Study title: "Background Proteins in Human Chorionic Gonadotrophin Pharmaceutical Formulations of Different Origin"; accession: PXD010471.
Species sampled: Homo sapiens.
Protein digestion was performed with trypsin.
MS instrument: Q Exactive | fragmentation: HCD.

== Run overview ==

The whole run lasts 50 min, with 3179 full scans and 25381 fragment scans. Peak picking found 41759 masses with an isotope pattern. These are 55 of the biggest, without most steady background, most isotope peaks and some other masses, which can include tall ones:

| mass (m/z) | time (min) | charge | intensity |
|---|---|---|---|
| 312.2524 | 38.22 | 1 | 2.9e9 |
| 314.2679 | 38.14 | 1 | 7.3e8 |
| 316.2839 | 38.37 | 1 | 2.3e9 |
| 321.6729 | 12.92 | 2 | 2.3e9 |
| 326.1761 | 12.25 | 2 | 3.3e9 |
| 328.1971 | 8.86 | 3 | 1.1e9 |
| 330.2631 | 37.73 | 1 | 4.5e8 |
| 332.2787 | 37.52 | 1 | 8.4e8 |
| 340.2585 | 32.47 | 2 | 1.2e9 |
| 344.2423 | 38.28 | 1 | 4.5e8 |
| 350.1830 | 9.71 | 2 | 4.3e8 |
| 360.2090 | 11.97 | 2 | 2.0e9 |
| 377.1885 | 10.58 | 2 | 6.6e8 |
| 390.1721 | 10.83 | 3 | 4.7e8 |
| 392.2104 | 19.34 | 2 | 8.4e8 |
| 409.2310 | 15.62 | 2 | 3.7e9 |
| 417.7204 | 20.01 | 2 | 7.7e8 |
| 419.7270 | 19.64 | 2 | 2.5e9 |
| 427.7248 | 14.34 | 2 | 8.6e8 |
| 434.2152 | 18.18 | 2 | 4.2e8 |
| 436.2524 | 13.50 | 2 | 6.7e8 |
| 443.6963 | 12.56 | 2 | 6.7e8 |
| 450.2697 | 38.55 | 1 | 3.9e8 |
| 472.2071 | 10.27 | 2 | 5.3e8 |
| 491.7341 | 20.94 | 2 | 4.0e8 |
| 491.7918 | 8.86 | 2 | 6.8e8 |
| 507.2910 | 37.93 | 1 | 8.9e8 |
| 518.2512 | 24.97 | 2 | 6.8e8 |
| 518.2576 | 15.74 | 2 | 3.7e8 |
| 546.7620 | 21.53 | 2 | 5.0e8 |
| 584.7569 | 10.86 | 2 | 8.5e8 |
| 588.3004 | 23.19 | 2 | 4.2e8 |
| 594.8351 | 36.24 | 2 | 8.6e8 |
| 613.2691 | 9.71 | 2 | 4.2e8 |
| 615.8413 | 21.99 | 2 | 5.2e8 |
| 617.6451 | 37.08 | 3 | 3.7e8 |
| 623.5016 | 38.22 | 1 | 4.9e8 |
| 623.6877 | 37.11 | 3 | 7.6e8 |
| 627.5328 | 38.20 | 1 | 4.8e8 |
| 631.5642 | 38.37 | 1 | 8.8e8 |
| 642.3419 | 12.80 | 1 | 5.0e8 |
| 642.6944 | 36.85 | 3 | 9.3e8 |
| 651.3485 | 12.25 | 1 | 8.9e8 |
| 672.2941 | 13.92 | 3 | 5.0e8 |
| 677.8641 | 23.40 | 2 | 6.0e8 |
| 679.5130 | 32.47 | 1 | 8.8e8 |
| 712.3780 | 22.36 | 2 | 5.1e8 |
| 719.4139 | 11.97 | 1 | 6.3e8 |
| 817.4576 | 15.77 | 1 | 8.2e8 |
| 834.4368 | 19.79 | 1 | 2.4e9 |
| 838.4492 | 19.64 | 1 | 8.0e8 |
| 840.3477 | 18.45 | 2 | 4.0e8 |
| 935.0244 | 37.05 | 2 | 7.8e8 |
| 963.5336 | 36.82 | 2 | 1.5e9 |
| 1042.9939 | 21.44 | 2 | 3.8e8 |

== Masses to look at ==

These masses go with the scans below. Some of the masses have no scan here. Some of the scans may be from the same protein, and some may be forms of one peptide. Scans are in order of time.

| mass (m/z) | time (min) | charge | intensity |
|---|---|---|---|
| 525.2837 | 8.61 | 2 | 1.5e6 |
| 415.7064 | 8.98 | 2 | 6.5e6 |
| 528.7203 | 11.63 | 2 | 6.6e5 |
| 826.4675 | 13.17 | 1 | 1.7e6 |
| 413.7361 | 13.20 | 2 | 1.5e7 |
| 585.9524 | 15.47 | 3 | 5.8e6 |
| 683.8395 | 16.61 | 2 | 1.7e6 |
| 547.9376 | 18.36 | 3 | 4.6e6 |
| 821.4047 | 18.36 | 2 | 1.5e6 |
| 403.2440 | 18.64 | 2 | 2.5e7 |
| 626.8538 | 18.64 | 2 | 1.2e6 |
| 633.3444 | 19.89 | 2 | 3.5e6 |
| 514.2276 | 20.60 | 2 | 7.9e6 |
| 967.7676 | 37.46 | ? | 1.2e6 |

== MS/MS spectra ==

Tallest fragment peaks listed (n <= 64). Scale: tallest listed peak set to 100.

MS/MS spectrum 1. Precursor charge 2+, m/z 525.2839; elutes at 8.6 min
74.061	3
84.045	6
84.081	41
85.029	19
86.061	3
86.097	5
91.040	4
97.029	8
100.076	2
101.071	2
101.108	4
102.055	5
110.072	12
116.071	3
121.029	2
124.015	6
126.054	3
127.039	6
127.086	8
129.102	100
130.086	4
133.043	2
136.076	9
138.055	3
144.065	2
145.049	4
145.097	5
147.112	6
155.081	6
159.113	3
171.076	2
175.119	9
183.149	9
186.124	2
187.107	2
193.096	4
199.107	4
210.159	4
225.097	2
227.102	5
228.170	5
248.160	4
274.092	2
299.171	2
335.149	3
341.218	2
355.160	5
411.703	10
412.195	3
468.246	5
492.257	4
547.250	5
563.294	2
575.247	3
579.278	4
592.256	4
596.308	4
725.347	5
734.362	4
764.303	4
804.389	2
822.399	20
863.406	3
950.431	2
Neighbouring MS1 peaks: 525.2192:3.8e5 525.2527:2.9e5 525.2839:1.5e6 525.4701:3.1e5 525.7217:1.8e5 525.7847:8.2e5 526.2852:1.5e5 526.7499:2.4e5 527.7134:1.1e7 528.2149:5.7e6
Best candidate: KVPEQGYTK
Probability: 0.99
Fragment ions:
74.061	3	imm(T)
84.045	6	imm(E-H2O)
84.081	41	imm(K-NH3)
85.029	19	none
86.061	3	none
86.097	5	none
91.040	4	none
97.029	8	none
100.076	2	none
101.071	2	imm(Q)
101.108	4	a1
102.055	5	imm(E)
110.072	12	none
116.071	3	none
121.029	2	none
124.015	6	none
126.054	3	none
127.039	6	none
127.086	8	none
129.102	100	y1-H2O
130.086	4	y1-NH3
133.043	2	none
136.076	9	imm(Y)
138.055	3	none
144.065	2	none
145.049	4	none
145.097	5	none
147.112	6	y1
155.081	6	none
159.113	3	none
171.076	2	none
175.119	9	none
183.149	9	none
186.124	2	none
187.107	2	none
193.096	4	none
199.107	4	none
210.159	4	b2-H2O
225.097	2	none
227.102	5	none
228.170	5	b2
248.160	4	y2
274.092	2	none
299.171	2	none
335.149	3	none
341.218	2	none
355.160	5	none
411.703	10	y7²⁺
412.195	3	none
468.246	5	y4
492.257	4	none
547.250	5	none
563.294	2	none
575.247	3	none
579.278	4	y5-NH3
592.256	4	none
596.308	4	y5
725.347	5	y6
734.362	4	none
764.303	4	none
804.389	2	y7-H2O
822.399	20	y7
863.406	3	none
950.431	2	none

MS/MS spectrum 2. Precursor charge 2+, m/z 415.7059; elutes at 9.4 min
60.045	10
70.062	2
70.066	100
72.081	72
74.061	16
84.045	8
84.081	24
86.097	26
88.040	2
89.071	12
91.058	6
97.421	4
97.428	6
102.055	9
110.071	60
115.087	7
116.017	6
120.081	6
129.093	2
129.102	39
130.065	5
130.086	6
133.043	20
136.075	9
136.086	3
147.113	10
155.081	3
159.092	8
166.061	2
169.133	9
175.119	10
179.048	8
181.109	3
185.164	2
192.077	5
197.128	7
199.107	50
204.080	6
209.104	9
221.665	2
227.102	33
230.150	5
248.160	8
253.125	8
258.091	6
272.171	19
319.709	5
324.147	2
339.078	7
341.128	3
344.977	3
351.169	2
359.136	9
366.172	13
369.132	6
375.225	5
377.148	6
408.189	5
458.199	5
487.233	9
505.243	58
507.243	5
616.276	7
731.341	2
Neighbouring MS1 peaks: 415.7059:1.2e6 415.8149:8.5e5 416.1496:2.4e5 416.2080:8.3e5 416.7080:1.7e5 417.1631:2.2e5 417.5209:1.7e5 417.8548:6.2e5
Best candidate: VPEPGCTK
Probability: 0.99
Fragment ions:
60.045	10	none
70.062	2	none
70.066	100	imm(P)
72.081	72	imm(V)
74.061	16	imm(T)
84.045	8	imm(E-H2O)
84.081	24	imm(K-NH3)
86.097	26	none
88.040	2	none
89.071	12	none
91.058	6	none
97.421	4	none
97.428	6	none
102.055	9	imm(E)
110.071	60	none
115.087	7	none
116.017	6	none
120.081	6	none
129.093	2	none
129.102	39	y1-H2O
130.065	5	none
130.086	6	y1-NH3
133.043	20	none
136.075	9	none
136.086	3	none
147.113	10	y1
155.081	3	none
159.092	8	none
166.061	2	none
169.133	9	a2
175.119	10	none
179.048	8	none
181.109	3	none
185.164	2	none
192.077	5	none
197.128	7	b2
199.107	50	none
204.080	6	none
209.104	9	none
221.665	2	none
227.102	33	none
230.150	5	y2-H2O
248.160	8	y2
253.125	8	y5²⁺
258.091	6	int. PGC
272.171	19	none
319.709	5	none
324.147	2	none
339.078	7	none
341.128	3	none
344.977	3	none
351.169	2	y3
359.136	9	int. PGCT
366.172	13	y7²⁺
369.132	6	none
375.225	5	none
377.148	6	none
408.189	5	y4
458.199	5	none
487.233	9	y5-H2O
505.243	58	y5
507.243	5	none
616.276	7	y6-H2O
731.341	2	y7

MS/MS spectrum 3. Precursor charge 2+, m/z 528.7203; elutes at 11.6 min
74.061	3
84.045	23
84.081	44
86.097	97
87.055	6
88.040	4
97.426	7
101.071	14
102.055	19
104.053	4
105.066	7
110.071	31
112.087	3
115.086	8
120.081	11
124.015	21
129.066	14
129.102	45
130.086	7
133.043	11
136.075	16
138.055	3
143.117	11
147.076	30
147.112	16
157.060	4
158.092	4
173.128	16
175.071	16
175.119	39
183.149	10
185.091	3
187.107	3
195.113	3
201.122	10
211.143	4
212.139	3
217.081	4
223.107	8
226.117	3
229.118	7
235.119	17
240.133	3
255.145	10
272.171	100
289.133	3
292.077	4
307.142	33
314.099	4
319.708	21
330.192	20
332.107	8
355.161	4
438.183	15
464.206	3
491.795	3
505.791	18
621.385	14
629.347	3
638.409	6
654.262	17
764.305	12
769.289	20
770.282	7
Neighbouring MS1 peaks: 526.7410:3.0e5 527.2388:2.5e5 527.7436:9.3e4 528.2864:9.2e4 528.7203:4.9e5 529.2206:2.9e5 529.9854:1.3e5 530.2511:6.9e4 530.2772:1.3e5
Best candidate: SSLDSEMC[Carbamidomethyl]K
Probability: 0.99
Fragment ions:
74.061	3	none
84.045	23	imm(E-H2O)
84.081	44	imm(K-NH3)
86.097	97	imm(L/I)
87.055	6	none
88.040	4	imm(D)
97.426	7	none
101.071	14	none
102.055	19	imm(E)
104.053	4	imm(M)
105.066	7	none
110.071	31	none
112.087	3	none
115.086	8	none
120.081	11	none
124.015	21	none
129.066	14	none
129.102	45	y1-H2O
130.086	7	y1-NH3
133.043	11	imm(C(cam))
136.075	16	none
138.055	3	none
143.117	11	none
147.076	30	a2
147.112	16	y1
157.060	4	b2-H2O
158.092	4	none
173.128	16	none
175.071	16	b2
175.119	39	none
183.149	10	none
185.091	3	none
187.107	3	none
195.113	3	none
201.122	10	none
211.143	4	none
212.139	3	none
217.081	4	none
223.107	8	none
226.117	3	none
229.118	7	none
235.119	17	none
240.133	3	none
255.145	10	none
272.171	100	none
289.133	3	y2-H2O
292.077	4	none
307.142	33	y2
314.099	4	int. DSE-H2O
319.708	21	none
330.192	20	none
332.107	8	int. DSE
355.161	4	none
438.183	15	y3
464.206	3	none
491.795	3	none
505.791	18	none
621.385	14	none
629.347	3	none
638.409	6	none
654.262	17	y5
764.305	12	none
769.289	20	y6
770.282	7	none

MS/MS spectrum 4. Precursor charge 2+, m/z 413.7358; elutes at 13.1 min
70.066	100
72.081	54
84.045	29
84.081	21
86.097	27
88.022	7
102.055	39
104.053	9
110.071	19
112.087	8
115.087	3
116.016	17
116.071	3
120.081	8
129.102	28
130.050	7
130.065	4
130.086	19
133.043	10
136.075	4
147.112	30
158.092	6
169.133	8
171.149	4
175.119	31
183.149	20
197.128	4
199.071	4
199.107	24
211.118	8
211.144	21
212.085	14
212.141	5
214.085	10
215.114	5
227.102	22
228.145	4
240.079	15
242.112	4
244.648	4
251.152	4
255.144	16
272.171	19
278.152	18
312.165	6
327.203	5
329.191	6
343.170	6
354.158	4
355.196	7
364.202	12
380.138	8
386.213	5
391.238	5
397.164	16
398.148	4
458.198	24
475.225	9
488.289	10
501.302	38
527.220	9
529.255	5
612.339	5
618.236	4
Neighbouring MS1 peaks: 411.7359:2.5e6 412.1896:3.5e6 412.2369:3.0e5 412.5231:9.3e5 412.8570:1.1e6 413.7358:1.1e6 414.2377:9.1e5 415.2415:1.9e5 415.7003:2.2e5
Best candidate: VPEPGSIK
Probability: 0.90
Fragment ions:
70.066	100	imm(P)
72.081	54	imm(V)
84.045	29	imm(E-H2O)
84.081	21	imm(K-NH3)
86.097	27	imm(L/I)
88.022	7	none
102.055	39	imm(E)
104.053	9	none
110.071	19	none
112.087	8	none
115.087	3	none
116.016	17	none
116.071	3	none
120.081	8	none
129.102	28	y1-H2O
130.050	7	none
130.065	4	none
130.086	19	y1-NH3
133.043	10	none
136.075	4	none
147.112	30	y1
158.092	6	none
169.133	8	a2
171.149	4	none
175.119	31	none
183.149	20	none
197.128	4	b2
199.071	4	none
199.107	24	none
211.118	8	none
211.144	21	none
212.085	14	none
212.141	5	none
214.085	10	none
215.114	5	none
227.102	22	none
228.145	4	none
240.079	15	none
242.112	4	int. PGS
244.648	4	none
251.152	4	y5²⁺
255.144	16	none
272.171	19	none
278.152	18	none
312.165	6	none
327.203	5	none
329.191	6	none
343.170	6	none
354.158	4	none
355.196	7	y7-H2O²⁺
364.202	12	y7²⁺
380.138	8	none
386.213	5	none
391.238	5	none
397.164	16	none
398.148	4	none
458.198	24	none
475.225	9	none
488.289	10	none
501.302	38	y5
527.220	9	none
529.255	5	none
612.339	5	y6-H2O
618.236	4	none

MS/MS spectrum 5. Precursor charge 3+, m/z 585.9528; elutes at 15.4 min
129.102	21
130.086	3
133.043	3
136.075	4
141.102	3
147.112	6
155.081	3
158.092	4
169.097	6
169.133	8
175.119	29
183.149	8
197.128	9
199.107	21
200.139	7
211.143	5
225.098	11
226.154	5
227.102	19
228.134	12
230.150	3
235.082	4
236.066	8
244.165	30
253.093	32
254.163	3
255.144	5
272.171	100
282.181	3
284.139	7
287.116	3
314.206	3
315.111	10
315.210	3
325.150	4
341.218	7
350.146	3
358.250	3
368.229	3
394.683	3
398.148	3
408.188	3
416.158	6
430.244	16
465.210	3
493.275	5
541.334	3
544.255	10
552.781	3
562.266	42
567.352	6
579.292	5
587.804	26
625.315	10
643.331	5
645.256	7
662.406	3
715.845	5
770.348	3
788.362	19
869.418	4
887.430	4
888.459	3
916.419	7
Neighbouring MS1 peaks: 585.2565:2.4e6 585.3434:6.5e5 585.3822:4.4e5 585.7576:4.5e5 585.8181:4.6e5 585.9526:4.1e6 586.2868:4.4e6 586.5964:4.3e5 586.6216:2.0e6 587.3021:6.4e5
Compared with scan 2, the neutral mass is about 925.44 Da heavier. Recurring here: scan 2's b2 and y1. Moved by the same mass, divided by the ion's charge: that scan's y5²⁺ to 715.85 (y13²⁺ here).
Best candidate: VPEPGC[Carbamidomethyl]TKVPEPGC[Carbamidomethyl]TK
Probability: 0.99
Fragment ions:
129.102	21	y1-H2O
130.086	3	y1-NH3
133.043	3	imm(C(cam))
136.075	4	none
141.102	3	none
147.112	6	y1
155.081	3	none
158.092	4	none
169.097	6	none
169.133	8	a2
175.119	29	none
183.149	8	none
197.128	9	b2
199.107	21	none
200.139	7	none
211.143	5	none
225.098	11	none
226.154	5	none
227.102	19	none
228.134	12	none
230.150	3	y2-H2O
235.082	4	none
236.066	8	none
244.165	30	none
253.093	32	none
254.163	3	none
255.144	5	none
272.171	100	none
282.181	3	none
284.139	7	none
287.116	3	none
314.206	3	none
315.111	10	none
315.210	3	none
325.150	4	none
341.218	7	none
350.146	3	none
358.250	3	none
368.229	3	none
394.683	3	y7²⁺
398.148	3	none
408.188	3	y3
416.158	6	none
430.244	16	none
465.210	3	y4
493.275	5	none
541.334	3	none
544.255	10	y5-H2O
552.781	3	none
562.266	42	y5
567.352	6	none
579.292	5	none
587.804	26	none
625.315	10	none
643.331	5	none
645.256	7	none
662.406	3	none
715.845	5	y13²⁺
770.348	3	y7-H2O
788.362	19	y7
869.418	4	b8
887.430	4	y8
888.459	3	none
916.419	7	none

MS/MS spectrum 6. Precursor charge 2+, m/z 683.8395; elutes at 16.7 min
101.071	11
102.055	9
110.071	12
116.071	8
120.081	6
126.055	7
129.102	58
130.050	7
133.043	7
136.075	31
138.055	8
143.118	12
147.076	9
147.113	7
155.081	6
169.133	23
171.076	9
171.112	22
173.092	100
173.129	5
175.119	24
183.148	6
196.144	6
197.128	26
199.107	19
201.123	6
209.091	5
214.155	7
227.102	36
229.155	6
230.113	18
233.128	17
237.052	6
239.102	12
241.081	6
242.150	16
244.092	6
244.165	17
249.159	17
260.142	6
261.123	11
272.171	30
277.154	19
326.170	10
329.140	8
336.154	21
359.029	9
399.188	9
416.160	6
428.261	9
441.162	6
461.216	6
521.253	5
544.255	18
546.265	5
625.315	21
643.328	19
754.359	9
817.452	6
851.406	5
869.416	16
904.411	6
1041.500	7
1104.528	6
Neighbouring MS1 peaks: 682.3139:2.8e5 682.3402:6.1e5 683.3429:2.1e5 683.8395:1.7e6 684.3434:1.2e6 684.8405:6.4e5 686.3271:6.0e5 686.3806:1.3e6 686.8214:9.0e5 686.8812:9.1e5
Compared with scan 5, this peptide measures about 389.17 Da lighter. The peaks in common include that scan's b2 and b8. Moved by the same mass, divided by the ion's charge: that scan's y5 to 173.09 (y2 here), y7 to 399.19 (y4 here), y13²⁺ to 521.25 (y10²⁺ here).
Best candidate: VPEPGC[Carbamidomethyl]TKVPEPG
Probability: 0.65
Fragment ions:
101.071	11	none
102.055	9	imm(E)
110.071	12	none
116.071	8	none
120.081	6	none
126.055	7	none
129.102	58	none
130.050	7	none
133.043	7	imm(C(cam))
136.075	31	none
138.055	8	none
143.118	12	none
147.076	9	none
147.113	7	none
155.081	6	y2-H2O
169.133	23	a2
171.076	9	none
171.112	22	none
173.092	100	y2
173.129	5	none
175.119	24	none
183.148	6	none
196.144	6	none
197.128	26	b2
199.107	19	none
201.123	6	none
209.091	5	none
214.155	7	none
227.102	36	none
229.155	6	none
230.113	18	none
233.128	17	none
237.052	6	none
239.102	12	none
241.081	6	none
242.150	16	none
244.092	6	none
244.165	17	none
249.159	17	none
260.142	6	none
261.123	11	none
272.171	30	none
277.154	19	none
326.170	10	b3
329.140	8	none
336.154	21	none
359.029	9	none
399.188	9	y4
416.160	6	int. PGC[Carbamidomethyl]T
428.261	9	none
441.162	6	none
461.216	6	none
521.253	5	y10²⁺
544.255	18	int. PGC[Carbamidomethyl]TK
546.265	5	none
625.315	21	none
643.328	19	none
754.359	9	none
817.452	6	none
851.406	5	b8-H2O
869.416	16	b8
904.411	6	none
1041.500	7	y10
1104.528	6	none

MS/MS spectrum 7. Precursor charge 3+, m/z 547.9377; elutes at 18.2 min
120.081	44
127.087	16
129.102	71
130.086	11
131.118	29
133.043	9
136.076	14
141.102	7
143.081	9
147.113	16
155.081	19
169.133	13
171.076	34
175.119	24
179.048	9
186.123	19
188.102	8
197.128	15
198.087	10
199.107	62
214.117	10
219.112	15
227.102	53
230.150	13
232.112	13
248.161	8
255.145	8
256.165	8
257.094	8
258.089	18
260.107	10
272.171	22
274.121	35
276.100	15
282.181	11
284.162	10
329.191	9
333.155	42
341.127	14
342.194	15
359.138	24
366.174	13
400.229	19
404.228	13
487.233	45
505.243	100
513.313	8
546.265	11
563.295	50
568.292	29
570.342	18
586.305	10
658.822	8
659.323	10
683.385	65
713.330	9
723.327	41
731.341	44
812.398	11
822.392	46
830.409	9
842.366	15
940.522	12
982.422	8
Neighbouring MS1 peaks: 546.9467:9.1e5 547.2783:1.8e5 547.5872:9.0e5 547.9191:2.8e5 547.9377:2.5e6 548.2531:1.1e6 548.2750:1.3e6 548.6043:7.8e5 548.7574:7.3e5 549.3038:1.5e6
Relative to scan 5, the neutral mass is about 114.05 Da lighter. The peaks in common include that scan's b2 and y1. Moved by the same mass, divided by the ion's charge: scan 5's y13²⁺ to 658.82.
Best candidate: VPEPGCTKVPEPGCTK
Probability: 0.90
Fragment ions:
120.081	44	none
127.087	16	none
129.102	71	y1-H2O
130.086	11	y1-NH3
131.118	29	none
133.043	9	none
136.076	14	none
141.102	7	none
143.081	9	none
147.113	16	y1
155.081	19	none
169.133	13	a2
171.076	34	none
175.119	24	none
179.048	9	none
186.123	19	none
188.102	8	none
197.128	15	b2
198.087	10	none
199.107	62	none
214.117	10	none
219.112	15	none
227.102	53	none
230.150	13	y2-H2O
232.112	13	none
248.161	8	y2
255.145	8	none
256.165	8	none
257.094	8	none
258.089	18	int. PGC
260.107	10	none
272.171	22	none
274.121	35	none
276.100	15	none
282.181	11	none
284.162	10	none
329.191	9	none
333.155	42	none
341.127	14	none
342.194	15	none
359.138	24	int. PGCT
366.174	13	y7²⁺
400.229	19	none
404.228	13	none
487.233	45	y5-H2O
505.243	100	y5
513.313	8	none
546.265	11	none
563.295	50	none
568.292	29	none
570.342	18	none
586.305	10	int. PGCTKV
658.822	8	y13²⁺
659.323	10	y13²⁺ iso1
683.385	65	none
713.330	9	y7-H2O
723.327	41	none
731.341	44	y7
812.398	11	b8
822.392	46	none
830.409	9	y8
842.366	15	none
940.522	12	none
982.422	8	none

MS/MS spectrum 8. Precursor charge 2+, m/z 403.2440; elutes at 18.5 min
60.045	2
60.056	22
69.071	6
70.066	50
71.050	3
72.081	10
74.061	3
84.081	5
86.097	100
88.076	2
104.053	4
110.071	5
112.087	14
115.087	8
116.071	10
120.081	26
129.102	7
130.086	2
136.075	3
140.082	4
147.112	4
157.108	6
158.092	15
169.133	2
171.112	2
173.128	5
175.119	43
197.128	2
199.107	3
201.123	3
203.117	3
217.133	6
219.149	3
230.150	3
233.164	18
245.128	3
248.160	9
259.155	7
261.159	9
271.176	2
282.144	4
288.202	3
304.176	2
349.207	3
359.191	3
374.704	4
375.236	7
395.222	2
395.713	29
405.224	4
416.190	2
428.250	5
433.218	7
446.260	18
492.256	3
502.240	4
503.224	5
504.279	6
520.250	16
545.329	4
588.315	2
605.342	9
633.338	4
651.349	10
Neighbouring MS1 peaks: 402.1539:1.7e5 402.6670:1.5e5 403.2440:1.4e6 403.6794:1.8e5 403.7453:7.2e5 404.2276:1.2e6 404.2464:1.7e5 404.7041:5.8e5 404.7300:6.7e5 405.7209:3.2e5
Best candidate: IFVPTTK
Probability: 0.80
Fragment ions:
60.045	2	none
60.056	22	none
69.071	6	none
70.066	50	imm(P)
71.050	3	none
72.081	10	imm(V)
74.061	3	imm(T)
84.081	5	imm(K-NH3)
86.097	100	imm(L/I)
88.076	2	none
104.053	4	none
110.071	5	none
112.087	14	none
115.087	8	none
116.071	10	none
120.081	26	imm(F)
129.102	7	y1-H2O
130.086	2	y1-NH3
136.075	3	none
140.082	4	none
147.112	4	y1
157.108	6	none
158.092	15	none
169.133	2	int. VP-CO
171.112	2	int. PT-CO
173.128	5	none
175.119	43	none
197.128	2	int. VP
199.107	3	int. PT
201.123	3	none
203.117	3	none
217.133	6	none
219.149	3	none
230.150	3	y2-H2O
233.164	18	a2
245.128	3	none
248.160	9	y2
259.155	7	none
261.159	9	b2
271.176	2	none
282.144	4	none
288.202	3	none
304.176	2	none
349.207	3	y3
359.191	3	none
374.704	4	none
375.236	7	none
395.222	2	none
395.713	29	none
405.224	4	none
416.190	2	none
428.250	5	y4-H2O
433.218	7	none
446.260	18	y4
492.256	3	none
502.240	4	none
503.224	5	none
504.279	6	none
520.250	16	none
545.329	4	y5
588.315	2	none
605.342	9	none
633.338	4	none
651.349	10	none

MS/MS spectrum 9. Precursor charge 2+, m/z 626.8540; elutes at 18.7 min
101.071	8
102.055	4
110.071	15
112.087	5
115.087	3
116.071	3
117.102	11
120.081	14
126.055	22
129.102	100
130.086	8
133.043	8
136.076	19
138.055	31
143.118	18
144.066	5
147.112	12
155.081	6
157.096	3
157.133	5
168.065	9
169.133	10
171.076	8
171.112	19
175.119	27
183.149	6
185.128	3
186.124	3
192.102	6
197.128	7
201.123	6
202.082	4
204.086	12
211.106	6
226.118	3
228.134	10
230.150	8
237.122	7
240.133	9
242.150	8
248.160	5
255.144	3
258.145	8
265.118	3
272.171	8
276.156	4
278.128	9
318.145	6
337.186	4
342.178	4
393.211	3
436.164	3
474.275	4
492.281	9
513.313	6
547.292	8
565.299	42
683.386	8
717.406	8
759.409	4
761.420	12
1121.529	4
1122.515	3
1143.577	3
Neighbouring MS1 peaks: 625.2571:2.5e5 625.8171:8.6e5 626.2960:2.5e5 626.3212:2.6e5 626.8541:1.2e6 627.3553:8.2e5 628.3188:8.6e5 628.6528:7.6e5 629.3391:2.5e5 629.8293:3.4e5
Best candidate: YTKVPVPGYTK
Probability: 0.99
Fragment ions:
101.071	8	none
102.055	4	none
110.071	15	none
112.087	5	none
115.087	3	none
116.071	3	none
117.102	11	none
120.081	14	none
126.055	22	none
129.102	100	y1-H2O
130.086	8	y1-NH3
133.043	8	none
136.076	19	imm(Y)
138.055	31	none
143.118	18	none
144.066	5	none
147.112	12	y1
155.081	6	none
157.096	3	none
157.133	5	none
168.065	9	none
169.133	10	none
171.076	8	none
171.112	19	none
175.119	27	none
183.149	6	none
185.128	3	none
186.124	3	none
192.102	6	none
197.128	7	none
201.123	6	none
202.082	4	none
204.086	12	none
211.106	6	none
226.118	3	none
228.134	10	none
230.150	8	y2-H2O
237.122	7	a2
240.133	9	none
242.150	8	none
248.160	5	y2
255.144	3	none
258.145	8	none
265.118	3	b2
272.171	8	none
276.156	4	none
278.128	9	none
318.145	6	int. PGY
337.186	4	none
342.178	4	none
393.211	3	b3
436.164	3	none
474.275	4	b4-H2O
492.281	9	b4
513.313	6	none
547.292	8	y5-H2O
565.299	42	y5
683.386	8	none
717.406	8	none
759.409	4	none
761.420	12	y7
1121.529	4	none
1122.515	3	none
1143.577	3	none

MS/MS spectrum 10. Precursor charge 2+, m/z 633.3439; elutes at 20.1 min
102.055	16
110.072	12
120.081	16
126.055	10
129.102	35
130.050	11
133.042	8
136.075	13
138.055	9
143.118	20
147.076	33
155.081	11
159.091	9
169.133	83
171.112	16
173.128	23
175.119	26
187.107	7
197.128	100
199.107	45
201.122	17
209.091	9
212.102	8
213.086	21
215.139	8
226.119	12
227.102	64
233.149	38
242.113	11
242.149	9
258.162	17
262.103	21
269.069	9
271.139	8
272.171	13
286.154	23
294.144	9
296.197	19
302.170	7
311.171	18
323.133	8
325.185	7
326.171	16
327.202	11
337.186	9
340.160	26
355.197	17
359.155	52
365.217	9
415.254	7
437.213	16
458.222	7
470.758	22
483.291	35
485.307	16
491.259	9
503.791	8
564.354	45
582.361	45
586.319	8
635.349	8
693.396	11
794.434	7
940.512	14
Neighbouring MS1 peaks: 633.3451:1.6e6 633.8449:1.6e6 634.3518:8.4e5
Relative to scan 4, this peptide measures about 439.22 Da heavier. The peaks in common include scan 4's b2. Shifted by that mass, divided by the ion's charge: scan 4's y1 to 586.32 (y5 here), y5 to 940.51 (y9 here), y5²⁺ to 470.76 (y9²⁺ here).
Best candidate: VPEPGSIKVPDQ
Probability: 0.99
Fragment ions:
102.055	16	imm(E)
110.072	12	none
120.081	16	none
126.055	10	none
129.102	35	none
130.050	11	y1-NH3
133.042	8	none
136.075	13	none
138.055	9	none
143.118	20	none
147.076	33	y1
155.081	11	none
159.091	9	none
169.133	83	a2
171.112	16	none
173.128	23	none
175.119	26	none
187.107	7	none
197.128	100	b2
199.107	45	none
201.122	17	none
209.091	9	none
212.102	8	none
213.086	21	none
215.139	8	none
226.119	12	none
227.102	64	none
233.149	38	none
242.113	11	int. PGS
242.149	9	none
258.162	17	none
262.103	21	y2
269.069	9	none
271.139	8	none
272.171	13	none
286.154	23	none
294.144	9	none
296.197	19	none
302.170	7	none
311.171	18	none
323.133	8	none
325.185	7	none
326.171	16	b3
327.202	11	none
337.186	9	none
340.160	26	none
355.197	17	int. PGSI
359.155	52	y3
365.217	9	none
415.254	7	none
437.213	16	none
458.222	7	y4
470.758	22	y9²⁺
483.291	35	int. PGSIK
485.307	16	none
491.259	9	none
503.791	8	none
564.354	45	none
582.361	45	int. PGSIKV
586.319	8	y5
635.349	8	none
693.396	11	none
794.434	7	none
940.512	14	y9

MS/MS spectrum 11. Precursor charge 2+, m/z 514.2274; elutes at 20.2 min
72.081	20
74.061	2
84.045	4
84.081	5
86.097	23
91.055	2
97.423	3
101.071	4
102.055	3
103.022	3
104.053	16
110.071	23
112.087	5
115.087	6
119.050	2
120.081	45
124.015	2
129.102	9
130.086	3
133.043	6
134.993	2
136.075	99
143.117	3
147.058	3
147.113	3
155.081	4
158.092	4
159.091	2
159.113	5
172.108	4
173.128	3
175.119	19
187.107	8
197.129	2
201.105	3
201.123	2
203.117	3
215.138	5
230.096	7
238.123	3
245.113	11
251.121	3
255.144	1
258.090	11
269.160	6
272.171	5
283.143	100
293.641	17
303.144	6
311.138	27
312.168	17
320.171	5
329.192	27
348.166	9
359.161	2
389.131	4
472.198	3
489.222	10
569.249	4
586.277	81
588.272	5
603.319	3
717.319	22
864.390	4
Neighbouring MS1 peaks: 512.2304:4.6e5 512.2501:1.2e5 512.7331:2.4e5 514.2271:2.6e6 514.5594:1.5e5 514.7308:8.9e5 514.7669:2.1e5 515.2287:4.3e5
Best candidate: YFMPC[Carbamidomethyl]PGR
Probability: 0.98
Fragment ions:
72.081	20	none
74.061	2	none
84.045	4	none
84.081	5	none
86.097	23	none
91.055	2	none
97.423	3	none
101.071	4	none
102.055	3	none
103.022	3	none
104.053	16	imm(M)
110.071	23	none
112.087	5	imm(R-NH3)
115.087	6	none
119.050	2	none
120.081	45	imm(F)
124.015	2	none
129.102	9	none
130.086	3	none
133.043	6	imm(C(cam))
134.993	2	none
136.075	99	imm(Y)
143.117	3	none
147.058	3	none
147.113	3	none
155.081	4	int. PG
158.092	4	y1-NH3
159.091	2	none
159.113	5	none
172.108	4	none
173.128	3	none
175.119	19	y1
187.107	8	none
197.129	2	none
201.105	3	none
201.123	2	none
203.117	3	none
215.138	5	none
230.096	7	int. PC[Carbamidomethyl]-CO
238.123	3	none
245.113	11	y4²⁺
251.121	3	none
255.144	1	none
258.090	11	int. PC[Carbamidomethyl]
269.160	6	none
272.171	5	none
283.143	100	a2
293.641	17	y5²⁺
303.144	6	none
311.138	27	b2
312.168	17	y3-NH3
320.171	5	none
329.192	27	y3
348.166	9	none
359.161	2	y6²⁺
389.131	4	int. MPC[Carbamidomethyl]
472.198	3	y4-NH3
489.222	10	y4
569.249	4	y5-NH3
586.277	81	y5
588.272	5	none
603.319	3	none
717.319	22	y6
864.390	4	y7

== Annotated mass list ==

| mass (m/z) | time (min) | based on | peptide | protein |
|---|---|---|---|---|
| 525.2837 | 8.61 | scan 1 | KVPEQGYTK | SPRR3 |
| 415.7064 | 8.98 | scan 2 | VPEPGCTK | SPRR3 |
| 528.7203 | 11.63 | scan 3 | SSLDSEMC[Carbamidomethyl]K | SPINK5 |
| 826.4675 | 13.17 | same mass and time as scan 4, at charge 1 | VPEPGSIK | SPRR3 |
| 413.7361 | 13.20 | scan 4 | VPEPGSIK | SPRR3 |
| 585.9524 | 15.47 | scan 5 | VPEPGC[Carbamidomethyl]TKVPEPGC[Carbamidomethyl]TK | SPRR3 |
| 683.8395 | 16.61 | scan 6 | VPEPGC[Carbamidomethyl]TKVPEPG (uncertain) | SPRR3, if the peptide is right |
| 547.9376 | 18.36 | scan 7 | VPEPGCTKVPEPGCTK | SPRR3 |
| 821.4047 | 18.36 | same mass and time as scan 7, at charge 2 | VPEPGCTKVPEPGCTK | SPRR3 |
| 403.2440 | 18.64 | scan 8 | IFVPTTK (uncertain) | SPRR3, if the peptide is right |
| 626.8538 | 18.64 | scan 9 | YTKVPVPGYTK | SPRR3 |
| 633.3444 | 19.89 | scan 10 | VPEPGSIKVPDQ | SPRR3 |
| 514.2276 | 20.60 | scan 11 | YFMPC[Carbamidomethyl]PGR | HPX |
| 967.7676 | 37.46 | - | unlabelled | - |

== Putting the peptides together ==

- Scans 1, 2, 4, 5, 7, 9 and 10: 6 peptides of Small proline-rich protein 3 (SPRR3, Q9UBC9). These scans cover residues 61-76, 109-120 and 132-148 of its 169 residues. Scans 6 and 8 may belong here too.